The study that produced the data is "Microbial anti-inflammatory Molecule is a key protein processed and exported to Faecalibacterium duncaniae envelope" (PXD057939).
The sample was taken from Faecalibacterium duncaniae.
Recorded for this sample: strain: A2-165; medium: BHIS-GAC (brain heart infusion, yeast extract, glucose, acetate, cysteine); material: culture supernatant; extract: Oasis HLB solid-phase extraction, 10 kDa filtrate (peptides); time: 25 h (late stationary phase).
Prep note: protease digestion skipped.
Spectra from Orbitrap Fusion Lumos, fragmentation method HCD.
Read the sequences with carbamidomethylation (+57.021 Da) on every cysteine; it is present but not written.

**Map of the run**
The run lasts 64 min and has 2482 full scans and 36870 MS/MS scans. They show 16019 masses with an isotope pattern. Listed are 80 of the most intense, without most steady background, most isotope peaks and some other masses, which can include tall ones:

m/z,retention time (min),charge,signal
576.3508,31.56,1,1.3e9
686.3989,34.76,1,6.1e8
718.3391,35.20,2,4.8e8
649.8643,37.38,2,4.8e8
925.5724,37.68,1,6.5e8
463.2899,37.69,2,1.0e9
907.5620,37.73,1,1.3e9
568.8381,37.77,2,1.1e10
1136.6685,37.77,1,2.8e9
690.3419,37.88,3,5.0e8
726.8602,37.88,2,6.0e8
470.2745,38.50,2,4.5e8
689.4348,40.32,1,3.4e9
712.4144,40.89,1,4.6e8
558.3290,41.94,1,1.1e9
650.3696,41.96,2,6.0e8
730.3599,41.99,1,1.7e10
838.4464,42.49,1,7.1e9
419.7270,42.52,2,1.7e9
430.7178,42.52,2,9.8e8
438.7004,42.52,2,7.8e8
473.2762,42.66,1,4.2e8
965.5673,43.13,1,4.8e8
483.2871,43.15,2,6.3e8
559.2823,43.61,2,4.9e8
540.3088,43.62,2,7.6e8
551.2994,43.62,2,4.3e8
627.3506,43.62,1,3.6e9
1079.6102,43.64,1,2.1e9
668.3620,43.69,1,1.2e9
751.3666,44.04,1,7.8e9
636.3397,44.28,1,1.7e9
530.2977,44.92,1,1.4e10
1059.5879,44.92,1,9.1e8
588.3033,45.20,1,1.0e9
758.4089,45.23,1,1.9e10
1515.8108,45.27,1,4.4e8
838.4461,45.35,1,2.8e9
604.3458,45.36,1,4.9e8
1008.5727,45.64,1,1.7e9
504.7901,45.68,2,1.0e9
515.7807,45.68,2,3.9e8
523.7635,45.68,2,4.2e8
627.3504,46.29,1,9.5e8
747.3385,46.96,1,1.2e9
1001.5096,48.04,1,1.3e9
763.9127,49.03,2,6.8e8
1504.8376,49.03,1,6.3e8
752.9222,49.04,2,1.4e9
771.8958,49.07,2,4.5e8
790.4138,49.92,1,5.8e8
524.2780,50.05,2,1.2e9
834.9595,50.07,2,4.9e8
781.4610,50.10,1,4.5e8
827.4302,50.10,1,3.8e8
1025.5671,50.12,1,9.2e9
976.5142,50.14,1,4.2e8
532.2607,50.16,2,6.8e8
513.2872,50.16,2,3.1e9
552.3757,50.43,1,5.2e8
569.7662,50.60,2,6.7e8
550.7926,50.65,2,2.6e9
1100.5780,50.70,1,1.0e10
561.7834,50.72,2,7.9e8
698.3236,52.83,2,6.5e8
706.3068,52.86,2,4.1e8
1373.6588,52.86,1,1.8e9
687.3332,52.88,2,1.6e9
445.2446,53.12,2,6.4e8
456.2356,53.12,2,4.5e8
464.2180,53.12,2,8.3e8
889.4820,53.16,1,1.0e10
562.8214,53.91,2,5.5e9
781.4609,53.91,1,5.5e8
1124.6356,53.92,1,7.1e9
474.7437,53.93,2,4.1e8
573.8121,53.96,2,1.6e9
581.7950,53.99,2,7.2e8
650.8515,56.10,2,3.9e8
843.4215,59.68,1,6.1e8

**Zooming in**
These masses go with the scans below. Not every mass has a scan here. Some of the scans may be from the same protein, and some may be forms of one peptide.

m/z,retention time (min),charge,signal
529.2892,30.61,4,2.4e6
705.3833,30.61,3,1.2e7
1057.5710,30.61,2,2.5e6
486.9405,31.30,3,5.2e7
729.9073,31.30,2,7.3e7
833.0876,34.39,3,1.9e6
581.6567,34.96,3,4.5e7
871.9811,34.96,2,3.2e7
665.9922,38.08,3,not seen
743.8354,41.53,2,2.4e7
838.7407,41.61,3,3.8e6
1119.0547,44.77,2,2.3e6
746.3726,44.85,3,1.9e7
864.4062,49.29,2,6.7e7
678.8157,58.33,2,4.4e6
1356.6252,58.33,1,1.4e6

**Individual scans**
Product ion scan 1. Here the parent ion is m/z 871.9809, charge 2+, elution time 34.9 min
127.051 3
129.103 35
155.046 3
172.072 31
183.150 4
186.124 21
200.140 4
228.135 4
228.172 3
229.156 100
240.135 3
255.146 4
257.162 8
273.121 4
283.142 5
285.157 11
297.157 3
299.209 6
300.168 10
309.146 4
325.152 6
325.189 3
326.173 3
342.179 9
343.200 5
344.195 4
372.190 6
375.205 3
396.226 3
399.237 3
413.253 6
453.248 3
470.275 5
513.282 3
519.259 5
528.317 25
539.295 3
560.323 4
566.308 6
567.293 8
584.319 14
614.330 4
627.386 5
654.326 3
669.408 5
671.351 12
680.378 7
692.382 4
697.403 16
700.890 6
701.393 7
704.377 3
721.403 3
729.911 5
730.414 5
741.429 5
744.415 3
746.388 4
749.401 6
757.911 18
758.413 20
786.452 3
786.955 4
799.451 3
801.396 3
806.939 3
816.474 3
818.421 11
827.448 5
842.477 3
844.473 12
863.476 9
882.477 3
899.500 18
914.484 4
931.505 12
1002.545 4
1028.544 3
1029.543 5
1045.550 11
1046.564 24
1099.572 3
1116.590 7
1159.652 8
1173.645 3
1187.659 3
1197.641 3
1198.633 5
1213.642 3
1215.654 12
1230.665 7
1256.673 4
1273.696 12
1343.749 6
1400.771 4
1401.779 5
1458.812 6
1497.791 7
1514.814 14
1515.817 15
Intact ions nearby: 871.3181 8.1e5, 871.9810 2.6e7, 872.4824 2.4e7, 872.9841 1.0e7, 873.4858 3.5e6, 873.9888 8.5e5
Annotated peaks:
m/z 155.05: b2-17
m/z 172.07: b2
m/z 186.12: internal-GK
m/z 200.14: internal-NI-28
m/z 228.14: internal-NI
m/z 228.17: internal-VK
m/z 229.16: y2
m/z 257.16: a3
m/z 273.12: internal-GTN
m/z 285.16: b3
m/z 299.21: internal-IGK
m/z 300.17: internal-GKN
m/z 325.15: b4-17
m/z 325.19: y3-18
m/z 326.17: y3-17
m/z 342.18: b4
m/z 343.20: y3
m/z 372.19: internal-GTNV
m/z 375.21: internal-NLF
m/z 399.24: internal-NVKG
m/z 413.25: internal-NIGK
m/z 453.25: b5-17
m/z 470.28: b5
m/z 528.32: y5
m/z 566.31: b6-18
m/z 567.29: b6-17
m/z 584.32: b6
m/z 627.39: y6
m/z 669.41: a7
m/z 680.38: b7-17
m/z 692.38: b14-17^2
m/z 697.40: b7
m/z 700.89: b14^2
m/z 701.39: y13^2
m/z 721.40: y14-17^2
m/z 729.91: y14^2
m/z 730.41: y14^2+i
m/z 741.43: y7
m/z 749.40: b15-17^2
m/z 757.91: b15^2
m/z 758.41: b15^2+i
m/z 786.45: y15^2
m/z 786.96: y15^2+i
m/z 816.47: a8
m/z 827.45: b8-17
m/z 842.48: y8
m/z 844.47: b8
m/z 863.48: prec-17^2
m/z 882.48: y9-17
m/z 899.50: y9
m/z 1002.55: b10
m/z 1029.54: y10-17
m/z 1046.56: y10
m/z 1116.59: b11
m/z 1159.65: y11
m/z 1187.66: a12
m/z 1197.64: b12-18
m/z 1198.63: b12-17
m/z 1215.65: b12
m/z 1256.67: y12-17
m/z 1273.70: y12
m/z 1343.75: b13
m/z 1400.77: b14
m/z 1401.78: b14+i
m/z 1458.81: y14
m/z 1497.79: b15-17
m/z 1514.81: b15
m/z 1515.82: b15+i
Sequences that fit:
1. GNIGKNLFGTNVKGNPI: 0.99
Protein: Microbial anti-inflammatory molecule (FAEPRAA2165_01342, C7H4X2)

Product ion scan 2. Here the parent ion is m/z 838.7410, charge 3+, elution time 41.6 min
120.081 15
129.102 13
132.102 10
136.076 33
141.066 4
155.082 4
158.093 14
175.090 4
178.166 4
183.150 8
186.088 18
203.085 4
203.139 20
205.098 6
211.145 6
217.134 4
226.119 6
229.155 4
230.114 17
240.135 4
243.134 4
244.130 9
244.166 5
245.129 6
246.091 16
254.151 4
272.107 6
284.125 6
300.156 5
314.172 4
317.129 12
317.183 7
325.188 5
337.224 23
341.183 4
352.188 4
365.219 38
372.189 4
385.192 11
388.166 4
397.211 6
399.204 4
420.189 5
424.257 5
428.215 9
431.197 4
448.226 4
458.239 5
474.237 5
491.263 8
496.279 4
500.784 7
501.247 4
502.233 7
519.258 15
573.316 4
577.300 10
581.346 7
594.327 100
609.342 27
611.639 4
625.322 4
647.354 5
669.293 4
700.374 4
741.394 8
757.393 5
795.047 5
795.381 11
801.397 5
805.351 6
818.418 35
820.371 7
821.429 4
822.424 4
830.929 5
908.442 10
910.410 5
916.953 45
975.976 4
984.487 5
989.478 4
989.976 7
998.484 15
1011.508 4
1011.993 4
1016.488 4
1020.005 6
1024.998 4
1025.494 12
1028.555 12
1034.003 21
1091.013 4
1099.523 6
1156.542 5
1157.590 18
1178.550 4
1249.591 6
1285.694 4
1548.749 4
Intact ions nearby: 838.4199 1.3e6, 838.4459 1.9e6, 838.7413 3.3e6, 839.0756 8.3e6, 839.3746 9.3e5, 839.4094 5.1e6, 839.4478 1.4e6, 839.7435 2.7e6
Annotated peaks:
m/z 120.08: imm F
m/z 132.10: y1
m/z 136.08: imm Y
m/z 203.14: y2
m/z 205.10: b2
m/z 300.16: y3-17
m/z 317.13: internal-AMN
m/z 317.18: y3
m/z 325.19: internal-NPI
m/z 372.19: internal-EKN
m/z 388.17: internal-AMNA
m/z 420.19: b4
m/z 431.20: y4-17
m/z 448.23: y4
m/z 458.24: b9^2
m/z 491.26: a5
m/z 501.25: b5-18
m/z 502.23: b5-17
m/z 519.26: b5
m/z 647.35: b6
m/z 700.37: b13^2
m/z 757.39: b14^2
m/z 801.40: b8-17
m/z 818.42: b8
m/z 830.93: b15^2
m/z 908.44: b17-17^2
m/z 916.95: b17^2
m/z 989.48: b18-18^2
m/z 989.98: b18-17^2
m/z 998.48: b18^2
m/z 1025.00: b19-18^2
m/z 1025.49: b19-17^2
m/z 1028.56: b10
m/z 1034.00: b19^2
m/z 1091.01: b20-17^2
m/z 1099.52: b20^2
m/z 1156.54: b21^2
m/z 1157.59: b11
m/z 1285.69: b12
Sequences that fit:
1. FGTNVKGNPIEKNNFGDYAMNAL: 0.99
Protein: Microbial anti-inflammatory molecule (FAEPRAA2165_01342, C7H4X2)

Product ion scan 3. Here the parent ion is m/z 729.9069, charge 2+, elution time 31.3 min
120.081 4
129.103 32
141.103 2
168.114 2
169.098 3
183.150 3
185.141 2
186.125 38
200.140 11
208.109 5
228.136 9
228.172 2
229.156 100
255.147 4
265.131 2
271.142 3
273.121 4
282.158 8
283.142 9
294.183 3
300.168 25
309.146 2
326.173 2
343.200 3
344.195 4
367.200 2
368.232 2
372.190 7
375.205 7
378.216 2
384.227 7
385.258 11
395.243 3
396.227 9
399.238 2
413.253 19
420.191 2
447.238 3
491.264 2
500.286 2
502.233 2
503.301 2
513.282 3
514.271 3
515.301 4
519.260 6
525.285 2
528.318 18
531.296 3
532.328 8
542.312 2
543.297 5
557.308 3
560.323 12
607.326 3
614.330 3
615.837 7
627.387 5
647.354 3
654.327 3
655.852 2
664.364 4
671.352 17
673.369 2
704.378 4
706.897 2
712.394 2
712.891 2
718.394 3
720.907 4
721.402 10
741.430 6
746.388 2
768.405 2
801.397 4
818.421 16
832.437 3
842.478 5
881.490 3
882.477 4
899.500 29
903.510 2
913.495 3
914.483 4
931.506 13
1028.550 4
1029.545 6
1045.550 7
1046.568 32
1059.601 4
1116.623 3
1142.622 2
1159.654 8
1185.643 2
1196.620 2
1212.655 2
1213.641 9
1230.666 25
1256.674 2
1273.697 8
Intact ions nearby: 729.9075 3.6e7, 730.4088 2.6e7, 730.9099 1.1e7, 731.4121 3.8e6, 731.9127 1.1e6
Relative to scan 1, the neutral mass is about 284.15 Da lighter. Recurring here: scan 1's y5, y6, y7, y8, y9, y10, y11 and y12. Shifted by that mass: scan 1's b5 to 186.13 (b2 here), b6 to 300.17 (b3 here), b7 to 413.25 (b4 here), b8 to 560.32 (b5 here), b10 to 718.39 (b7 here).
Annotated peaks:
m/z 120.08: imm F
m/z 168.11: b2-18
m/z 169.10: b2-17
m/z 186.13: b2
m/z 200.14: internal-NL-28
m/z 228.14: internal-NL
m/z 228.17: internal-VK
m/z 229.16: y2
m/z 273.12: internal-GTN
m/z 282.16: b3-18
m/z 283.14: b3-17
m/z 300.17: b3
m/z 326.17: y3-17
m/z 343.20: y3
m/z 372.19: internal-GTNV
m/z 375.21: internal-NLF
m/z 385.26: a4
m/z 395.24: b4-18
m/z 396.23: b4-17
m/z 399.24: internal-NVKG
m/z 413.25: b4
m/z 420.19: internal-FGTN
m/z 503.30: internal-KNLF
m/z 528.32: y5
m/z 532.33: a5
m/z 542.31: b5-18
m/z 543.30: b5-17
m/z 560.32: b5
m/z 607.33: b12-17^2
m/z 615.84: b12^2
m/z 627.39: y6
m/z 655.85: b13-17^2
m/z 664.36: b13^2
m/z 718.39: b7
m/z 720.91: prec-18^2
m/z 721.40: prec-17^2
m/z 741.43: y7
m/z 832.44: b8
m/z 842.48: y8
m/z 881.49: y9-18
m/z 882.48: y9-17
m/z 899.50: y9
m/z 903.51: a9
m/z 913.50: b9-18
m/z 914.48: b9-17
m/z 931.51: b9
m/z 1028.55: y10-18
m/z 1029.55: y10-17
m/z 1046.57: y10
m/z 1059.60: b10
m/z 1116.62: b11
m/z 1142.62: y11-17
m/z 1159.65: y11
m/z 1212.66: b12-18
m/z 1213.64: b12-17
m/z 1230.67: b12
m/z 1256.67: y12-17
m/z 1273.70: y12
Sequences that fit:
1. GKNLFGTNVKGNPI: 0.99
Protein: Microbial anti-inflammatory molecule (FAEPRAA2165_01342, C7H4X2)

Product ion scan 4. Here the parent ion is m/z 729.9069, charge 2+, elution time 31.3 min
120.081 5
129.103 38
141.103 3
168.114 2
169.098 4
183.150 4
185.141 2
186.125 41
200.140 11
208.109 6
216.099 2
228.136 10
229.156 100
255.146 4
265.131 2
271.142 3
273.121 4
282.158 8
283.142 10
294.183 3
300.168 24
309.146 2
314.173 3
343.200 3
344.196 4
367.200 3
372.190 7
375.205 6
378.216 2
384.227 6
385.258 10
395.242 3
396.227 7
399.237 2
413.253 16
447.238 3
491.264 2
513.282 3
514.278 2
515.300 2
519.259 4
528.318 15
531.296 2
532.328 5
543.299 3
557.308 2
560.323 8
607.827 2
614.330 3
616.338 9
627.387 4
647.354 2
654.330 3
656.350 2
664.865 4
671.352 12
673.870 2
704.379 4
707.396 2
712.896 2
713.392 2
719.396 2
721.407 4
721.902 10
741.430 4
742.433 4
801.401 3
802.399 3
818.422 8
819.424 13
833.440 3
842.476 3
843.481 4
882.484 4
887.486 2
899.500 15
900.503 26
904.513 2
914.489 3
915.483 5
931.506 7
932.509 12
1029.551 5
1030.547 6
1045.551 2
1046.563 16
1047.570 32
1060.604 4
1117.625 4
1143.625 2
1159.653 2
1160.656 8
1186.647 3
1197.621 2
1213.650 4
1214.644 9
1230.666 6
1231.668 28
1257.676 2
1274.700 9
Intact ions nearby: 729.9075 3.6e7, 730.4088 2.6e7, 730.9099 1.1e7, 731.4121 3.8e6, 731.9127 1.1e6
The same precursor as scan 3 and at about the same time. The peaks in common include that scan's y3, y5, y6, y7, y8, y9, y10 and y11.
Annotated peaks:
m/z 120.08: imm F
m/z 168.11: b2-18
m/z 169.10: b2-17
m/z 186.13: b2
m/z 200.14: internal-NL-28
m/z 216.10: internal-TN
m/z 228.14: internal-NL
m/z 229.16: y2
m/z 273.12: internal-GTN
m/z 282.16: b3-18
m/z 283.14: b3-17
m/z 300.17: b3
m/z 343.20: y3
m/z 372.19: internal-GTNV
m/z 375.21: internal-NLF
m/z 385.26: a4
m/z 395.24: b4-18
m/z 396.23: b4-17
m/z 399.24: internal-NVKG
m/z 413.25: b4
m/z 528.32: y5
m/z 532.33: a5
m/z 543.30: b5-17
m/z 560.32: b5
m/z 627.39: y6
m/z 741.43: y7
m/z 842.48: y8
m/z 899.50: y9
m/z 931.51: b9
m/z 1029.55: y10-17
m/z 1030.55: y10-17+i
m/z 1046.56: y10
m/z 1159.65: y11
m/z 1213.65: b12-17
m/z 1230.67: b12
Sequences that fit:
1. GKNLFGTNVKGNPI: 0.99
Protein: Microbial anti-inflammatory molecule (FAEPRAA2165_01342, C7H4X2)

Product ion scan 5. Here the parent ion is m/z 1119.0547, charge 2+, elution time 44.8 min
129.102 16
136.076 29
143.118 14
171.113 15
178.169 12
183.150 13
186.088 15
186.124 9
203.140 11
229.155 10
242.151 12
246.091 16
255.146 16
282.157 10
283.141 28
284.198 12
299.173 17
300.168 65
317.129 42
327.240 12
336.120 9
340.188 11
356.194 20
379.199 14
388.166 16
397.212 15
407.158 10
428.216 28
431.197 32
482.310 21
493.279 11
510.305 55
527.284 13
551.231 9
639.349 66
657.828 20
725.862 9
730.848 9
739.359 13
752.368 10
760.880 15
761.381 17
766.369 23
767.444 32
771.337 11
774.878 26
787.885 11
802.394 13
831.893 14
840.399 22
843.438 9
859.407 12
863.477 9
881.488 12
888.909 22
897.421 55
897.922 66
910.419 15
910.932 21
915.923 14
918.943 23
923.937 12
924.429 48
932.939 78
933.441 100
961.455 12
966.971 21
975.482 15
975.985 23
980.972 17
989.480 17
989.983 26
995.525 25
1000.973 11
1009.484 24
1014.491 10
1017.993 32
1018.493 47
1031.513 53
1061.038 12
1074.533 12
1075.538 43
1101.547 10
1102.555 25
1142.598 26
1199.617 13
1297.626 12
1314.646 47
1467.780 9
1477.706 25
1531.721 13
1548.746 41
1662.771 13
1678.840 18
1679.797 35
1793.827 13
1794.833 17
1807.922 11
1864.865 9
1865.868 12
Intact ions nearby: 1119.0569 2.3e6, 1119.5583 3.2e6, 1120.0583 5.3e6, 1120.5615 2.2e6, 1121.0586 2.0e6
Annotated peaks:
m/z 136.08: imm Y
m/z 143.12: internal-LG-28
m/z 171.11: internal-LG
m/z 186.09: internal-NA
m/z 186.12: b2
m/z 203.14: y2
m/z 242.15: y3-18
m/z 246.09: internal-MN
m/z 282.16: b3-18
m/z 283.14: b3-17
m/z 284.20: internal-LGI
m/z 299.17: internal-NAL
m/z 300.17: b3
m/z 317.13: internal-AMN
m/z 336.12: internal-GDY
m/z 340.19: internal-PIE
m/z 356.19: internal-NALG
m/z 388.17: internal-AMNA
m/z 407.16: internal-GDYA
m/z 482.31: a5
m/z 493.28: b5-17
m/z 510.31: b5
m/z 639.35: b6
m/z 657.83: b12^2
m/z 730.85: b13-17^2
m/z 739.36: b13^2
m/z 766.37: b14-17^2
m/z 767.44: b7
m/z 774.88: b14^2
m/z 840.40: b15^2
m/z 863.48: b8-18
m/z 881.49: b8
m/z 888.91: b16-17^2
m/z 897.42: b16^2
m/z 897.92: b16^2+i
m/z 923.94: b17-18^2
m/z 924.43: b17-17^2
m/z 932.94: b17^2
m/z 933.44: b17^2+i
m/z 980.97: b18-17^2
m/z 989.48: b18^2
m/z 989.98: b18^2+i
m/z 995.53: b9
m/z 1009.48: b19-17^2
m/z 1017.99: b19^2
m/z 1018.49: b19^2+i
m/z 1074.53: b20^2
m/z 1142.60: b10
m/z 1199.62: b11
m/z 1297.63: b12-17
m/z 1314.65: b12
m/z 1477.71: b13
m/z 1531.72: b14-17
m/z 1548.75: b14
m/z 1662.77: b15-17
m/z 1679.80: b15
m/z 1793.83: b16
m/z 1794.83: b16+i
m/z 1864.87: b17
m/z 1865.87: b17+i
Sequences that fit:
1. KGNPIEKNNFGDYAMNALGIA: 0.99
Protein: Microbial anti-inflammatory molecule (FAEPRAA2165_01342, C7H4X2)

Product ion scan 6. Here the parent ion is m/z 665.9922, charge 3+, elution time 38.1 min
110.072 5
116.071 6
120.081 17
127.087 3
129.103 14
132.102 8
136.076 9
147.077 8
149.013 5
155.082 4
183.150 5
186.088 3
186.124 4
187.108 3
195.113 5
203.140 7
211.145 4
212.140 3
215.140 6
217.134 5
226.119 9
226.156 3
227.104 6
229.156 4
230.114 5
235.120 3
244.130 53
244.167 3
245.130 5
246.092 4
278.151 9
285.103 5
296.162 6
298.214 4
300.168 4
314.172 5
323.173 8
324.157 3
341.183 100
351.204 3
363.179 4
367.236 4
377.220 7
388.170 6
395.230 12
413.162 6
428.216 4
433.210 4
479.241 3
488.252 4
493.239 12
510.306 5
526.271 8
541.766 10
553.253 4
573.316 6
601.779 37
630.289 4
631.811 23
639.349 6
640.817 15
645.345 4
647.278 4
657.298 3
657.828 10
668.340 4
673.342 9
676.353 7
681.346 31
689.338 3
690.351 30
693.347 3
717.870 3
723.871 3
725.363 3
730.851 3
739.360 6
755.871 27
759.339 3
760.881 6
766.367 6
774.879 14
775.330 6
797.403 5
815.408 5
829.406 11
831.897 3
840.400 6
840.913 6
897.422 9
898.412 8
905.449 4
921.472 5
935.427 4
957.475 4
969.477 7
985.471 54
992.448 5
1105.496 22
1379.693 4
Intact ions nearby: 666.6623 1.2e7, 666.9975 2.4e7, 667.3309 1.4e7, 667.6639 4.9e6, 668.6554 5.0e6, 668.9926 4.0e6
Relative to scan 5, this peptide measures about 241.14 Da lighter. Recurring here: that scan's b3, b5, b6, b12^2, b13^2, b14^2, b15^2 and b16^2.
Annotated peaks:
m/z 120.08: imm F
m/z 132.10: y1
m/z 136.08: imm Y
m/z 186.12: b2
m/z 203.14: y2
m/z 300.17: b3
m/z 510.31: b5
m/z 639.35: b6
m/z 657.83: b12^2
m/z 730.85: b13-17^2
m/z 739.36: b13^2
m/z 766.37: b14-17^2
m/z 774.88: b14^2
m/z 840.40: b15^2
m/z 897.42: b16^2
Sequences that fit:
1. KGNPIEKNNFGDYAMNAL: 0.90
Protein: Microbial anti-inflammatory molecule (FAEPRAA2165_01342, C7H4X2)

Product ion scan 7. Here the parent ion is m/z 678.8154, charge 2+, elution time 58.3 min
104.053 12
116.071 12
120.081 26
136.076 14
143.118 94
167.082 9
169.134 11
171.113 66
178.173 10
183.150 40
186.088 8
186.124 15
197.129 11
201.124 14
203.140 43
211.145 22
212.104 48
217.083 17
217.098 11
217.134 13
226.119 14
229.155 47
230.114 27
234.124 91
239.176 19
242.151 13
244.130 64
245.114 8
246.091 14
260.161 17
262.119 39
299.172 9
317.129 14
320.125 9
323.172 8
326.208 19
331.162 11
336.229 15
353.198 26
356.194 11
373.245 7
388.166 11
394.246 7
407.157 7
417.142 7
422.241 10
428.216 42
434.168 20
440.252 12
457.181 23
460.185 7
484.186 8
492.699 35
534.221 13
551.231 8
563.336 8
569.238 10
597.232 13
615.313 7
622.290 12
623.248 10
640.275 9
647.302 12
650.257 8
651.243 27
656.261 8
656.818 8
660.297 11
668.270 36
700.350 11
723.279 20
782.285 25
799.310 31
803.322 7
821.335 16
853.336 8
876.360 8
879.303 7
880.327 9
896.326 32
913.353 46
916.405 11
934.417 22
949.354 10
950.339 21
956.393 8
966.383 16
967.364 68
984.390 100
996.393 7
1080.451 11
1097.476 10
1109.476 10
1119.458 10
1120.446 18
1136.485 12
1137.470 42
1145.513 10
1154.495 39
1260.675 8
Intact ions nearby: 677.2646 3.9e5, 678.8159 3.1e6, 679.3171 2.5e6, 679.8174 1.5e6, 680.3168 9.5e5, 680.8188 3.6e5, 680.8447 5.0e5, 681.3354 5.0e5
Compared with scan 5, this peptide measures about 880.48 Da lighter. The peaks in common include that scan's y2. Shifted by that mass: that scan's b10 to 262.12 (b2 here), b12 to 434.17 (b4 here), b13 to 597.23 (b5 here), b14 to 668.27 (b6 here), b15 to 799.31 (b7 here).
Annotated peaks:
m/z 104.05: imm M
m/z 120.08: imm F
m/z 136.08: imm Y
m/z 203.14: y2
m/z 234.12: a2
m/z 242.15: y3-18
m/z 260.16: y3
m/z 262.12: b2
m/z 299.17: internal-NAL
m/z 317.13: internal-AMN
m/z 320.13: internal-FGD
m/z 356.19: internal-NALG
m/z 373.25: y4
m/z 388.17: internal-AMNA
m/z 407.16: internal-GDYA
m/z 417.14: b4-17
m/z 434.17: b4
m/z 569.24: a5
m/z 597.23: b5
m/z 640.28: a6
m/z 650.26: b6-18
m/z 651.24: b6-17
m/z 668.27: b6
m/z 782.29: b7-17
m/z 799.31: b7
m/z 896.33: b8-17
m/z 913.35: b8
m/z 956.39: a9
m/z 966.38: b9-18
m/z 967.36: b9-17
m/z 984.39: b9
m/z 1080.45: b10-17
m/z 1097.48: b10
m/z 1136.49: b11-18
m/z 1137.47: b11-17
m/z 1154.50: b11
Sequences that fit:
1. NFGDYAMNALGIA: 0.99
Protein: Microbial anti-inflammatory molecule (FAEPRAA2165_01342, C7H4X2)

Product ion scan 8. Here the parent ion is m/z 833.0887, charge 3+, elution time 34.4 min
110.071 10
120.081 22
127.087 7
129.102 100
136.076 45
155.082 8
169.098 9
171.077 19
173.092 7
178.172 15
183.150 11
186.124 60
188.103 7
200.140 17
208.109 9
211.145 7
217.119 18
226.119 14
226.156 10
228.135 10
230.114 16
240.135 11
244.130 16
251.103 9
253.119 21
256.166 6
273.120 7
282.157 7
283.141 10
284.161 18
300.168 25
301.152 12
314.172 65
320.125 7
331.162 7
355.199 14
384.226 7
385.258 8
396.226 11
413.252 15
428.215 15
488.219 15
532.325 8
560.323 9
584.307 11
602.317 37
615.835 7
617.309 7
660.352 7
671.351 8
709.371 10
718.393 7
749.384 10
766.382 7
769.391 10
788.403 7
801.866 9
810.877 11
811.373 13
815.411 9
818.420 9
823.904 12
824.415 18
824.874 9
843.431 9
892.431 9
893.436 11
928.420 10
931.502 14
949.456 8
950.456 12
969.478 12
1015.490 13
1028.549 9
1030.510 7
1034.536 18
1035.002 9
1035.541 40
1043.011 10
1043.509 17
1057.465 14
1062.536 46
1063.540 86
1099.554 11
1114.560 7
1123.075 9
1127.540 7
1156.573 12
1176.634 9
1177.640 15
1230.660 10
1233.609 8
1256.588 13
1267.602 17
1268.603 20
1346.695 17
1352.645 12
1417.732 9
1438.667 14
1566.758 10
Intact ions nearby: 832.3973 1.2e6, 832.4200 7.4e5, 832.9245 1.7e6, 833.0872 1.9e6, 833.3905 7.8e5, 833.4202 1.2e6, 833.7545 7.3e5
Compared with scan 3, the neutral mass is about 1038.45 Da heavier. Recurring here: scan 3's b2, b3, b4, b5, b7, b9, b12 and b12^2. Moved by the same mass: that scan's y2 to 1267.60 (y11 here), y5 to 1566.76 (y14 here).
Annotated peaks:
m/z 120.08: imm F
m/z 136.08: imm Y
m/z 169.10: b2-17
m/z 186.12: b2
m/z 253.12: y2
m/z 273.12: internal-GTN
m/z 282.16: b3-18
m/z 283.14: b3-17
m/z 300.17: b3
m/z 320.13: internal-FGD
m/z 385.26: a4
m/z 396.23: b4-17
m/z 413.25: b4
m/z 532.33: a5
m/z 560.32: b5
m/z 615.84: b12^2
m/z 718.39: b7
m/z 815.41: b8-17
m/z 824.42: y15-18^2
m/z 928.42: y8
m/z 931.50: b9
m/z 969.48: y18^2
m/z 1028.55: b19-17^2
m/z 1043.01: y19^2
m/z 1043.51: y19^2+i
m/z 1057.47: y9
m/z 1099.55: y20^2
m/z 1114.56: b21-17^2
m/z 1123.08: b21^2
m/z 1156.57: y21^2
m/z 1230.66: b12
m/z 1267.60: y11
m/z 1268.60: y11+i
m/z 1438.67: y13
m/z 1566.76: y14
Sequences that fit:
1. GKNLFGTNVKGNPIEKNNFGDYA: 0.99
Protein: Microbial anti-inflammatory molecule (FAEPRAA2165_01342, C7H4X2)

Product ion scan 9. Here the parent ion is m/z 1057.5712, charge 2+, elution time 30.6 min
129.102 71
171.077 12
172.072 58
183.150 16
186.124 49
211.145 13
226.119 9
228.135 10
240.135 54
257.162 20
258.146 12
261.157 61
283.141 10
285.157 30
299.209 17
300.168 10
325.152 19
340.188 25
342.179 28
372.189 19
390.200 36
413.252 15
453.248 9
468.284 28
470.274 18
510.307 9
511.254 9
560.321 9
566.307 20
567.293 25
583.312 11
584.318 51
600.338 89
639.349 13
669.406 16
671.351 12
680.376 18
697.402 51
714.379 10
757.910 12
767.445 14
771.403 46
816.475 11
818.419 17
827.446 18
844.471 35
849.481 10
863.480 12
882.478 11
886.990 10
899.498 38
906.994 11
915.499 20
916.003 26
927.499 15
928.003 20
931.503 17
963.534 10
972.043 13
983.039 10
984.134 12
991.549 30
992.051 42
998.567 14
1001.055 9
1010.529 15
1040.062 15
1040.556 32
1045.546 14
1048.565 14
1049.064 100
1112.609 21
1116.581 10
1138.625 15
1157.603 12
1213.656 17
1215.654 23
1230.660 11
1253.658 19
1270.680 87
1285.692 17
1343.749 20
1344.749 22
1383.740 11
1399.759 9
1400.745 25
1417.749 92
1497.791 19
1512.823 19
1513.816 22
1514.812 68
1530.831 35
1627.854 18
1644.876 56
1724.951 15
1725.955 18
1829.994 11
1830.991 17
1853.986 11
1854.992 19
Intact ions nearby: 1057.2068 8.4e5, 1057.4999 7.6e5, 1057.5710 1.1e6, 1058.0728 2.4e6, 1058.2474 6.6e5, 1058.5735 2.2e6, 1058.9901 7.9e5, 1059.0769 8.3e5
Relative to scan 1, the neutral mass is about 371.18 Da heavier. The peaks in common include that scan's b6, b7, b8, b11, b12, b13, b15 and b15^2. Moved by the same mass: that scan's y2 to 600.34 (y5 here), y3 to 714.38 (y6 here), y5 to 899.50 (y8 here), y6 to 998.57 (y9 here), y7 to 1112.61 (y10 here).
Annotated peaks:
m/z 172.07: b2
m/z 183.15: internal-PI-28
m/z 186.12: internal-GK
m/z 211.15: internal-PI
m/z 228.14: internal-NI
m/z 240.14: internal-EK-18
m/z 257.16: a3
m/z 258.15: internal-EK
m/z 261.16: y2
m/z 285.16: b3
m/z 299.21: internal-IGK
m/z 300.17: internal-GKN
m/z 325.15: b4-17
m/z 340.19: internal-PIE
m/z 342.18: b4
m/z 372.19: y3-18
m/z 390.20: y3
m/z 413.25: internal-NIGK
m/z 453.25: b5-17
m/z 468.28: internal-PIEK
m/z 470.27: b5
m/z 566.31: b6-18
m/z 567.29: b6-17
m/z 583.31: y5-17
m/z 584.32: b6
m/z 600.34: y5
m/z 669.41: a7
m/z 680.38: b7-17
m/z 697.40: b7
m/z 714.38: y6
m/z 757.91: b15^2
m/z 771.40: y7
m/z 816.48: a8
m/z 827.45: b8-17
m/z 844.47: b8
m/z 882.48: y8-17
m/z 886.99: y16^2
m/z 899.50: y8
m/z 906.99: y17-17^2
m/z 915.50: y17^2
m/z 916.00: y17^2+i
m/z 927.50: b18^2
m/z 928.00: b18^2+i
m/z 963.53: y18-17^2
m/z 972.04: y18^2
m/z 983.04: b19-17^2
m/z 991.55: b19^2
m/z 992.05: b19^2+i
m/z 998.57: y9
m/z 1048.57: prec-18^2
m/z 1049.06: prec-17^2
m/z 1112.61: y10
m/z 1116.58: b11
m/z 1213.66: y11
m/z 1215.65: b12
m/z 1253.66: y12-17
m/z 1270.68: y12
m/z 1343.75: b13
m/z 1344.75: b13+i
m/z 1383.74: b14-17
m/z 1417.75: y13
m/z 1497.79: b15-17
m/z 1512.82: y14-18
m/z 1513.82: y14-17
m/z 1514.81: b15
m/z 1530.83: y14
m/z 1627.85: y15-17
m/z 1644.88: y15
m/z 1724.95: b17
m/z 1725.96: b17+i
m/z 1829.99: y17
m/z 1830.99: y17+i
m/z 1853.99: b18
m/z 1854.99: b18+i
Sequences that fit:
1. GNIGKNLFGTNVKGNPIEKN: 0.99
Protein: Microbial anti-inflammatory molecule (FAEPRAA2165_01342, C7H4X2)

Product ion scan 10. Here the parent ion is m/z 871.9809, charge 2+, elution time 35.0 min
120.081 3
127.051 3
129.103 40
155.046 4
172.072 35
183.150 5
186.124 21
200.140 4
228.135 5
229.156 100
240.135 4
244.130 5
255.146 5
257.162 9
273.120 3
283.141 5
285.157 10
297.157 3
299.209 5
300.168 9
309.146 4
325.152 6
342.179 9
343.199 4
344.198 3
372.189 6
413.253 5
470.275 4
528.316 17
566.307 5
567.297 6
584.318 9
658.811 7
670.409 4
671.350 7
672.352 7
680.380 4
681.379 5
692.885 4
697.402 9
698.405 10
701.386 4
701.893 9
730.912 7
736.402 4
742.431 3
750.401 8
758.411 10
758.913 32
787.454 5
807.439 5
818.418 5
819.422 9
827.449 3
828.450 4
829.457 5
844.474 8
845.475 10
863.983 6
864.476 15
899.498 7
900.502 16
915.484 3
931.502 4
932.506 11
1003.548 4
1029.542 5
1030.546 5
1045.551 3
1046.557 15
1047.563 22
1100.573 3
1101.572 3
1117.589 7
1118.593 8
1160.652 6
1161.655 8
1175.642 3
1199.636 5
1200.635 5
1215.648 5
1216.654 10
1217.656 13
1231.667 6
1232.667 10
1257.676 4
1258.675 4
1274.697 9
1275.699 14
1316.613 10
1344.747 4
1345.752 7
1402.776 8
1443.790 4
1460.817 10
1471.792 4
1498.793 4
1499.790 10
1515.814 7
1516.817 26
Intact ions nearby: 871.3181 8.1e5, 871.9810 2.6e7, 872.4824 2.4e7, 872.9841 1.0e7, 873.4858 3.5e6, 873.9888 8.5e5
The same precursor as scan 1 and at about the same time. Shared peaks include that scan's b6, b7, b8, b12, y2, y3, y5 and y9.
Annotated peaks:
m/z 120.08: imm F
m/z 155.05: b2-17
m/z 172.07: b2
m/z 229.16: y2
m/z 257.16: a3
m/z 273.12: internal-GTN
m/z 285.16: b3
m/z 299.21: internal-IGK
m/z 300.17: internal-GKN
m/z 325.15: b4-17
m/z 342.18: b4
m/z 343.20: y3
m/z 372.19: internal-GTNV
m/z 413.25: internal-NIGK
m/z 470.28: b5
m/z 528.32: y5
m/z 566.31: b6-18
m/z 567.30: b6-17
m/z 584.32: b6
m/z 680.38: b7-17
m/z 692.89: y13-17^2
m/z 697.40: b7
m/z 827.45: b8-17
m/z 844.47: b8
m/z 899.50: y9
m/z 1029.54: y10-17
m/z 1030.55: y10-17+i
m/z 1215.65: b12
Sequences that fit:
1. GNIGKNLFGTNVKGNPI: 0.99
Protein: Microbial anti-inflammatory molecule (FAEPRAA2165_01342, C7H4X2)

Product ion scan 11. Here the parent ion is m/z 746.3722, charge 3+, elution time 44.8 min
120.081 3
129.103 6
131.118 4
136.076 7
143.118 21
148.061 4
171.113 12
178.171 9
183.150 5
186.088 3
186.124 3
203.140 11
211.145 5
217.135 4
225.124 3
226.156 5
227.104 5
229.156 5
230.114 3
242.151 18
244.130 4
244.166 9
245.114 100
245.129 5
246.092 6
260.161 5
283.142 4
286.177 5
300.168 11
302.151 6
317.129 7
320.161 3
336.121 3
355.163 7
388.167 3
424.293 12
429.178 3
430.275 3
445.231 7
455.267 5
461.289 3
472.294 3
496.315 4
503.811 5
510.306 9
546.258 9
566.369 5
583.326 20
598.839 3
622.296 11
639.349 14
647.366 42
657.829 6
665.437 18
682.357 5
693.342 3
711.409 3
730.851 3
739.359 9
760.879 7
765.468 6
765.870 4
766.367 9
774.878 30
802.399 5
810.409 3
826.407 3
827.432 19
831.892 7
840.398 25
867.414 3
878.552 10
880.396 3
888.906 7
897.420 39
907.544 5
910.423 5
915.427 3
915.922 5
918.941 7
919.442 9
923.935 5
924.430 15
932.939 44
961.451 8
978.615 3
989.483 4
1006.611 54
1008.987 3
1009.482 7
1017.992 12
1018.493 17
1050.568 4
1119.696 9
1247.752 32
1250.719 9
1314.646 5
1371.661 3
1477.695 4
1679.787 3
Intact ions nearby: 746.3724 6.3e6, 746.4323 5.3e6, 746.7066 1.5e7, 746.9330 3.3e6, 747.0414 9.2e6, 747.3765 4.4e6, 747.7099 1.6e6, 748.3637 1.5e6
The same neutral mass as scan 5, in a different charge state and at about the same time. Shared peaks include that scan's b14^2, b15, b15^2, b16^2, b17^2, b18^2, b19^2 and y2.
Annotated peaks:
m/z 120.08: imm F
m/z 136.08: imm Y
m/z 186.12: b2
m/z 203.14: y2
m/z 242.15: y3-18
m/z 260.16: y3
m/z 283.14: b3-17
m/z 300.17: b3
m/z 317.13: internal-AMN
m/z 336.12: internal-GDY
m/z 388.17: internal-AMNA
m/z 510.31: b5
m/z 639.35: b6
m/z 657.83: b12^2
m/z 730.85: b13-17^2
m/z 739.36: b13^2
m/z 765.87: b14-18^2
m/z 766.37: b14-17^2
m/z 774.88: b14^2
m/z 831.89: b15-17^2
m/z 840.40: b15^2
m/z 888.91: b16-17^2
m/z 897.42: b16^2
m/z 923.94: b17-18^2
m/z 924.43: b17-17^2
m/z 932.94: b17^2
m/z 989.48: b18^2
m/z 1008.99: b19-18^2
m/z 1009.48: b19-17^2
m/z 1017.99: b19^2
m/z 1018.49: b19^2+i
m/z 1314.65: b12
m/z 1679.79: b15
Sequences that fit:
1. KGNPIEKNNFGDYAMNALGIA: 0.99
Protein: Microbial anti-inflammatory molecule (FAEPRAA2165_01342, C7H4X2)

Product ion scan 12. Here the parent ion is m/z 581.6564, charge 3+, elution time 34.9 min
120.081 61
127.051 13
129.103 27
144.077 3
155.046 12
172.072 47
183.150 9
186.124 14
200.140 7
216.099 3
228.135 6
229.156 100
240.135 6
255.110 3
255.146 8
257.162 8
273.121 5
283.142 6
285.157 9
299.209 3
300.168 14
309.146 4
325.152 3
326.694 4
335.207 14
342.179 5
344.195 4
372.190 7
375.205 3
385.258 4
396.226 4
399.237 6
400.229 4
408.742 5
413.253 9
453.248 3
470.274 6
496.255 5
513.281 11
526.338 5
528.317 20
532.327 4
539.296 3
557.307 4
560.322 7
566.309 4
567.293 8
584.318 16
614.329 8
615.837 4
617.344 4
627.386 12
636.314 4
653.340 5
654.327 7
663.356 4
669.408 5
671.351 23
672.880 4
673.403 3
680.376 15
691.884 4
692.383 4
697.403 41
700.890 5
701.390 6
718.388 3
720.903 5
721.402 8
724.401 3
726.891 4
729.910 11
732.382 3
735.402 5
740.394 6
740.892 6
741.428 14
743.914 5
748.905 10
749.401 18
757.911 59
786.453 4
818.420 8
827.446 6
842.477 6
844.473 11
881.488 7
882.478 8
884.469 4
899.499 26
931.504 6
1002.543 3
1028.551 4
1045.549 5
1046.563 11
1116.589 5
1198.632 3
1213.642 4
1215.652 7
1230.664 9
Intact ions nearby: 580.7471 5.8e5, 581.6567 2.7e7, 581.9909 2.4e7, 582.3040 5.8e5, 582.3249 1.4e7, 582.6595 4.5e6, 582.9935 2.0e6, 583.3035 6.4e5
The same neutral mass as scan 1, in a different charge state and at about the same time. Recurring here: that scan's y5, y6, y7, y8, y9, y10, y14^2 and y15^2.
Annotated peaks:
m/z 120.08: imm F
m/z 144.08: a2
m/z 155.05: b2-17
m/z 172.07: b2
m/z 186.12: internal-GK
m/z 200.14: internal-NI-28
m/z 216.10: internal-TN
m/z 228.14: internal-NI
m/z 229.16: y2
m/z 255.11: internal-GTN-18
m/z 257.16: a3
m/z 273.12: internal-GTN
m/z 285.16: b3
m/z 299.21: internal-IGK
m/z 300.17: internal-GKN
m/z 325.15: b4-17
m/z 342.18: b4
m/z 372.19: internal-GTNV
m/z 375.21: internal-NLF
m/z 399.24: internal-NVKG
m/z 413.25: internal-NIGK
m/z 453.25: b5-17
m/z 470.27: b5
m/z 528.32: y5
m/z 566.31: b6-18
m/z 567.29: b6-17
m/z 584.32: b6
m/z 627.39: y6
m/z 669.41: a7
m/z 680.38: b7-17
m/z 691.88: b14-18^2
m/z 692.38: b14-17^2
m/z 697.40: b7
m/z 700.89: b14^2
m/z 701.39: b14^2+i
m/z 720.90: y14-18^2
m/z 721.40: y14-17^2
m/z 724.40: y7-17
m/z 729.91: y14^2
m/z 741.43: y7
m/z 748.91: b15-18^2
m/z 749.40: b15-17^2
m/z 757.91: b15^2
m/z 786.45: y15^2
m/z 827.45: b8-17
m/z 842.48: y8
m/z 844.47: b8
m/z 881.49: y9-18
m/z 882.48: y9-17
m/z 884.47: b9-17
m/z 899.50: y9
m/z 1002.54: b10
m/z 1028.55: y10-18
m/z 1046.56: y10
m/z 1116.59: b11
m/z 1198.63: b12-17
m/z 1215.65: b12
Sequences that fit:
1. GNIGKNLFGTNVKGNPI: 0.99
Protein: Microbial anti-inflammatory molecule (FAEPRAA2165_01342, C7H4X2)

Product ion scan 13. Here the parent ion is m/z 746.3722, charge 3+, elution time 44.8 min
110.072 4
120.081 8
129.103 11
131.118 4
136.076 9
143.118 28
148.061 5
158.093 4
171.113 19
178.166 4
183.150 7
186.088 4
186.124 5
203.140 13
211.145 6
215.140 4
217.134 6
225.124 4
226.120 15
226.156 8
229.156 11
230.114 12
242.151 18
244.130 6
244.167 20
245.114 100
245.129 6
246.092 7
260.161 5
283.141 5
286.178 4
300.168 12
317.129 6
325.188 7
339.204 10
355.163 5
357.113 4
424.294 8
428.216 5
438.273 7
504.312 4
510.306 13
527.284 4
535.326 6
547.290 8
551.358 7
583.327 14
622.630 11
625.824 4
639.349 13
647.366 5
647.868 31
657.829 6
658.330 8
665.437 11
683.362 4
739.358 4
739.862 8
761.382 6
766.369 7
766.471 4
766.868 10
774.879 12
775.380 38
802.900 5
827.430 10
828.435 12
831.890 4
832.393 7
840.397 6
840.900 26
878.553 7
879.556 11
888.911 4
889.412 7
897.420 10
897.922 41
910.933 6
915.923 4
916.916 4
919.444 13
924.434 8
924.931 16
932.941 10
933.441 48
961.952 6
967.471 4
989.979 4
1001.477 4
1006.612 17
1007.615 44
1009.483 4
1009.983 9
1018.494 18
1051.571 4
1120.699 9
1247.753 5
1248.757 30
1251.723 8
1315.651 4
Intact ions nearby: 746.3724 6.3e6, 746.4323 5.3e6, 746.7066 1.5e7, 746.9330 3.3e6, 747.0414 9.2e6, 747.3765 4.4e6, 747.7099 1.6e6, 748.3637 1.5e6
The same precursor as scan 11 and at about the same time. Recurring here: that scan's b12^2, b13^2, b14^2, b15^2, b16^2, b17^2, y2 and y3.
Annotated peaks:
m/z 120.08: imm F
m/z 136.08: imm Y
m/z 186.12: b2
m/z 203.14: y2
m/z 242.15: y3-18
m/z 260.16: y3
m/z 283.14: b3-17
m/z 300.17: b3
m/z 510.31: b5
m/z 639.35: b6
m/z 657.83: b12^2
m/z 658.33: b12^2+i
m/z 739.36: b13^2
m/z 766.37: b14-17^2
m/z 766.87: b14-17^2+i
m/z 774.88: b14^2
m/z 831.89: b15-17^2
m/z 832.39: b15-17^2+i
m/z 840.40: b15^2
m/z 888.91: b16-17^2
m/z 889.41: b16-17^2+i
m/z 897.42: b16^2
m/z 924.43: b17-17^2
m/z 924.93: b17-17^2+i
m/z 932.94: b17^2
m/z 1009.48: b19-17^2
Sequences that fit:
1. KGNPIEKNNFGDYAMNALGIA: 0.90
Protein: Microbial anti-inflammatory molecule (FAEPRAA2165_01342, C7H4X2)

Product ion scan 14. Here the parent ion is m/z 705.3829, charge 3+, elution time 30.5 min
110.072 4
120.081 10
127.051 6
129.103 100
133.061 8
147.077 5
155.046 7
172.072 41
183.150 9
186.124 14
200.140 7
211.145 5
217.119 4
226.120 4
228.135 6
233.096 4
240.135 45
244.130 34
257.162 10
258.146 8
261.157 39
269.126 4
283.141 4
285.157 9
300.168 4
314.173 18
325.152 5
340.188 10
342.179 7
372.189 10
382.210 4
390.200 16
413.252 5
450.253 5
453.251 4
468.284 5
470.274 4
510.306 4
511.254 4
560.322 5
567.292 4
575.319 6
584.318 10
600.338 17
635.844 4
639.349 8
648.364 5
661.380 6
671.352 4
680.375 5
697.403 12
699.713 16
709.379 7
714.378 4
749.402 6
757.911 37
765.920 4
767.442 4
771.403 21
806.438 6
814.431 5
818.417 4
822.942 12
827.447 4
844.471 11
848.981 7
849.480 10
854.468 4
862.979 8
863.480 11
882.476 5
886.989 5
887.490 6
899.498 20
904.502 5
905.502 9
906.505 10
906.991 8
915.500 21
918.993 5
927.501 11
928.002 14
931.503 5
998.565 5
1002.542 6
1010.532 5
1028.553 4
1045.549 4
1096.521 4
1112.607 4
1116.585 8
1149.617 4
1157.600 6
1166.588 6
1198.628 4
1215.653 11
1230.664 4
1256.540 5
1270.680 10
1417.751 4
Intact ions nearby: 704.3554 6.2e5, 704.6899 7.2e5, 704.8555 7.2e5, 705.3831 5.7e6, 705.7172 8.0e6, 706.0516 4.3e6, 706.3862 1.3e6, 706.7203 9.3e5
The same neutral mass as scan 9, at another charge and at about the same time. The peaks in common include that scan's y7, y8, y9, y10, y12, y13, y16^2 and y17^2.
Annotated peaks:
m/z 120.08: imm F
m/z 133.06: y1
m/z 155.05: b2-17
m/z 172.07: b2
m/z 183.15: internal-PI-28
m/z 186.12: internal-GK
m/z 200.14: internal-NI-28
m/z 211.15: internal-PI
m/z 228.14: internal-NI
m/z 240.14: internal-EK-18
m/z 244.13: y2-17
m/z 257.16: a3
m/z 258.15: internal-EK
m/z 261.16: y2
m/z 269.13: internal-GNP
m/z 285.16: b3
m/z 300.17: internal-GKN
m/z 325.15: b4-17
m/z 340.19: internal-PIE
m/z 342.18: b4
m/z 372.19: y3-18
m/z 382.21: internal-GNPI
m/z 390.20: y3
m/z 413.25: internal-NIGK
m/z 450.25: y8^2
m/z 453.25: b5-17
m/z 468.28: internal-PIEK
m/z 470.27: b5
m/z 567.29: b6-17
m/z 584.32: b6
m/z 600.34: y5
m/z 635.84: y12^2
m/z 648.36: y18^3
m/z 680.38: b7-17
m/z 697.40: b7
m/z 699.71: prec-17^3
m/z 709.38: y13^2
m/z 714.38: y6
m/z 749.40: b15-17^2
m/z 757.91: b15^2
m/z 765.92: y14^2
m/z 771.40: y7
m/z 806.44: b16^2
m/z 814.43: y15-17^2
m/z 822.94: y15^2
m/z 827.45: b8-17
m/z 844.47: b8
m/z 854.47: b17-17^2
m/z 862.98: b17^2
m/z 863.48: b17^2+i
m/z 882.48: y8-17
m/z 886.99: y16^2
m/z 887.49: y16^2+i
m/z 899.50: y8
m/z 906.99: y17-17^2
m/z 915.50: y17^2
m/z 918.99: b18-17^2
m/z 927.50: b18^2
m/z 928.00: b18^2+i
m/z 998.57: y9
m/z 1002.54: b10
m/z 1112.61: y10
m/z 1116.59: b11
m/z 1198.63: b12-17
m/z 1215.65: b12
m/z 1270.68: y12
m/z 1417.75: y13
Sequences that fit:
1. GNIGKNLFGTNVKGNPIEKN: 0.99
Protein: Microbial anti-inflammatory molecule (FAEPRAA2165_01342, C7H4X2)

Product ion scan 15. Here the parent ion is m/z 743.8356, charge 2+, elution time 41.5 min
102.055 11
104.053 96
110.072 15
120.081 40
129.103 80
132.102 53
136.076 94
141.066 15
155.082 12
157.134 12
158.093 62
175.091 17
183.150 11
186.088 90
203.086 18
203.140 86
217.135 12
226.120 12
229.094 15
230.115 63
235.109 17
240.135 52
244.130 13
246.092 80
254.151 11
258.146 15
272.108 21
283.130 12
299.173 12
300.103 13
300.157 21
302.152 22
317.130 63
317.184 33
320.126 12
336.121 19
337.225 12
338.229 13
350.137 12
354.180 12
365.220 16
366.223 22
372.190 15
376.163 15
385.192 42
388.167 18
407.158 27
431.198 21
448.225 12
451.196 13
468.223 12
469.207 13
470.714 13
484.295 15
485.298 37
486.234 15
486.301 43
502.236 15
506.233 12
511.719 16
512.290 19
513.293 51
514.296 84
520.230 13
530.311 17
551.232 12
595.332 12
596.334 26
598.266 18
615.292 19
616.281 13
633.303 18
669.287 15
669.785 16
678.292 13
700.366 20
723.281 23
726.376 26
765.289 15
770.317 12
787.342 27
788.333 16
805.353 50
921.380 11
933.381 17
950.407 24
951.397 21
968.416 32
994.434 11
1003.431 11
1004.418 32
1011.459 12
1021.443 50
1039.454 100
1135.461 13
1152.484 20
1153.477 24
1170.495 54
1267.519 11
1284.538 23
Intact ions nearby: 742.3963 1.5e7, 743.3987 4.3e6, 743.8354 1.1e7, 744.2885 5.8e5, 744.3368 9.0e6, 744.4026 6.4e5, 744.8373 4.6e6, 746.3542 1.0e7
Compared with scan 6, this peptide measures about 509.30 Da lighter. The peaks in common include that scan's y1 and y2. Shifted by that mass, divided by the ion's charge: that scan's b14^2 to 520.23 (b9^2 here).
Annotated peaks:
m/z 102.06: a1
m/z 104.05: imm M
m/z 120.08: imm F
m/z 132.10: y1
m/z 136.08: imm Y
m/z 158.09: internal-NA-28
m/z 175.09: internal-AM-28
m/z 186.09: internal-NA
m/z 203.09: internal-AM
m/z 203.14: y2
m/z 229.09: internal-NN
m/z 235.11: internal-YA
m/z 240.14: b2-18
m/z 246.09: internal-MN
m/z 258.15: b2
m/z 299.17: y3-18
m/z 300.16: y3-17
m/z 317.13: internal-AMN
m/z 317.18: y3
m/z 320.13: internal-FGD
m/z 336.12: internal-GDY
m/z 350.14: internal-DYA
m/z 354.18: b3-18
m/z 372.19: b3
m/z 376.16: internal-NNF
m/z 388.17: internal-AMNA
m/z 407.16: internal-GDYA
m/z 431.20: y4-17
m/z 448.23: y4
m/z 468.22: b4-18
m/z 469.21: b4-17
m/z 486.23: b4
m/z 502.24: y5-17
m/z 511.72: b9-17^2
m/z 520.23: b9^2
m/z 615.29: b5-18
m/z 616.28: b5-17
m/z 633.30: b5
m/z 669.29: b12-18^2
m/z 669.79: b12-17^2
m/z 678.29: b12^2
m/z 787.34: b7-18
m/z 788.33: b7-17
m/z 805.35: b7
m/z 950.41: b8-18
m/z 951.40: b8-17
m/z 968.42: b8
m/z 1011.46: a9
m/z 1021.44: b9-18
m/z 1039.45: b9
m/z 1152.48: b10-18
m/z 1153.48: b10-17
m/z 1170.50: b10
m/z 1267.52: b11-17
m/z 1284.54: b11
Sequences that fit:
1. EKNNFGDYAMNAL: 0.99
Protein: Microbial anti-inflammatory molecule (FAEPRAA2165_01342, C7H4X2)

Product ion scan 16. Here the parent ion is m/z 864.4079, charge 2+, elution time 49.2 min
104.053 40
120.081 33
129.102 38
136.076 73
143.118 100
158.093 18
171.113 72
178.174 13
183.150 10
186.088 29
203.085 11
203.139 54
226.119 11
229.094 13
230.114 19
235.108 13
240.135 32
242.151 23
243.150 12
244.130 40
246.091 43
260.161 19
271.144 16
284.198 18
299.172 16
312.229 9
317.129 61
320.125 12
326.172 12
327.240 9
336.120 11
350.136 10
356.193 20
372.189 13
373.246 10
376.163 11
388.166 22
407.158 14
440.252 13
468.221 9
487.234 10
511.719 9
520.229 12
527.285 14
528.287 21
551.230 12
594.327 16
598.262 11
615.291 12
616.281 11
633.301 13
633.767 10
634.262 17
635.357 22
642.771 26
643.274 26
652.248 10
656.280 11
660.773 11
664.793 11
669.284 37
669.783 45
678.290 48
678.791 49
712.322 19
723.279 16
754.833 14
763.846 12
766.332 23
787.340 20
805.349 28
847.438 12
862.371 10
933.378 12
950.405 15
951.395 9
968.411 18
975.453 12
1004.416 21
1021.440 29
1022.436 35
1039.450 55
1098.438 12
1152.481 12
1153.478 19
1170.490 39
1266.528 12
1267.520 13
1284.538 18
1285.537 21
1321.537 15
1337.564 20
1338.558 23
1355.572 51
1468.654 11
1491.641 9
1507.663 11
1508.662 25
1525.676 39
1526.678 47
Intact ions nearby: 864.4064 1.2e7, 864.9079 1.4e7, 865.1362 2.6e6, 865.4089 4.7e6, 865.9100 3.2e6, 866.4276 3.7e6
Relative to scan 15, the neutral mass is about 241.14 Da heavier. Recurring here: that scan's b5, b7, b8, b9, b9^2, b10, b11 and b12^2. Moved by the same mass: scan 15's y1 to 373.25 (y4 here).
Annotated peaks:
m/z 104.05: imm M
m/z 120.08: imm F
m/z 136.08: imm Y
m/z 143.12: internal-LG-28
m/z 158.09: internal-NA-28
m/z 171.11: internal-LG
m/z 186.09: internal-NA
m/z 203.09: internal-AM
m/z 203.14: y2
m/z 229.09: internal-NN
m/z 235.11: internal-YA
m/z 240.14: b2-18
m/z 242.15: y3-18
m/z 246.09: internal-MN
m/z 260.16: y3
m/z 284.20: internal-LGI
m/z 299.17: internal-NAL
m/z 317.13: internal-AMN
m/z 320.13: internal-FGD
m/z 336.12: internal-GDY
m/z 350.14: internal-DYA
m/z 356.19: internal-NALG
m/z 372.19: b3
m/z 373.25: y4
m/z 376.16: internal-NNF
m/z 388.17: internal-AMNA
m/z 407.16: internal-GDYA
m/z 468.22: b4-18
m/z 511.72: b9-17^2
m/z 520.23: b9^2
m/z 615.29: b5-18
m/z 633.30: b5
m/z 633.77: b11-18^2
m/z 634.26: b11-17^2
m/z 642.77: b11^2
m/z 643.27: b11^2+i
m/z 669.28: b12-18^2
m/z 669.78: b12-17^2
m/z 678.29: b12^2
m/z 678.79: b12^2+i
m/z 754.83: b14-17^2
m/z 787.34: b7-18
m/z 805.35: b7
m/z 950.41: b8-18
m/z 951.40: b8-17
m/z 968.41: b8
m/z 1021.44: b9-18
m/z 1022.44: b9-18+i
m/z 1039.45: b9
m/z 1152.48: b10-18
m/z 1170.49: b10
m/z 1266.53: b11-18
m/z 1284.54: b11
m/z 1285.54: b11+i
m/z 1337.56: b12-18
m/z 1338.56: b12-18+i
m/z 1355.57: b12
m/z 1468.65: b13
m/z 1507.66: b14-18
m/z 1508.66: b14-17
m/z 1525.68: b14
m/z 1526.68: b14+i
Sequences that fit:
1. EKNNFGDYAMNALGIA: 0.99
Protein: Microbial anti-inflammatory molecule (FAEPRAA2165_01342, C7H4X2)

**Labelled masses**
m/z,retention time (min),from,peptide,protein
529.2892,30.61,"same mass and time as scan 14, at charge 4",GNIGKNLFGTNVKGNPIEKN,FAEPRAA2165_01342
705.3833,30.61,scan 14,GNIGKNLFGTNVKGNPIEKN,FAEPRAA2165_01342
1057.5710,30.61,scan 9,GNIGKNLFGTNVKGNPIEKN,FAEPRAA2165_01342
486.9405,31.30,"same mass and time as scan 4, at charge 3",GKNLFGTNVKGNPI,FAEPRAA2165_01342
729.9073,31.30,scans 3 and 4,GKNLFGTNVKGNPI,FAEPRAA2165_01342
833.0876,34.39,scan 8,GKNLFGTNVKGNPIEKNNFGDYA,FAEPRAA2165_01342
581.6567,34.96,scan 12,GNIGKNLFGTNVKGNPI,FAEPRAA2165_01342
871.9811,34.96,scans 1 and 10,GNIGKNLFGTNVKGNPI,FAEPRAA2165_01342
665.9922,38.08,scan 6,KGNPIEKNNFGDYAMNAL,FAEPRAA2165_01342
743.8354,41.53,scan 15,EKNNFGDYAMNAL,FAEPRAA2165_01342
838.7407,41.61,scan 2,FGTNVKGNPIEKNNFGDYAMNAL,FAEPRAA2165_01342
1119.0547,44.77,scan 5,KGNPIEKNNFGDYAMNALGIA,FAEPRAA2165_01342
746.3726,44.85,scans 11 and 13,KGNPIEKNNFGDYAMNALGIA,FAEPRAA2165_01342
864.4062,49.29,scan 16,EKNNFGDYAMNALGIA,FAEPRAA2165_01342
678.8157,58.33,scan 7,NFGDYAMNALGIA,FAEPRAA2165_01342
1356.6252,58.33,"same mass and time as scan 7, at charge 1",NFGDYAMNALGIA,FAEPRAA2165_01342

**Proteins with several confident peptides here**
- Scans 1, 2, 3, 4, 5, 6, 7, 8, 9, 10, 11, 12, 13, 14, 15 and 16: 10 peptides of Microbial anti-inflammatory molecule (FAEPRAA2165_01342, C7H4X2). These scans cover residues 79-111 of its 135 residues.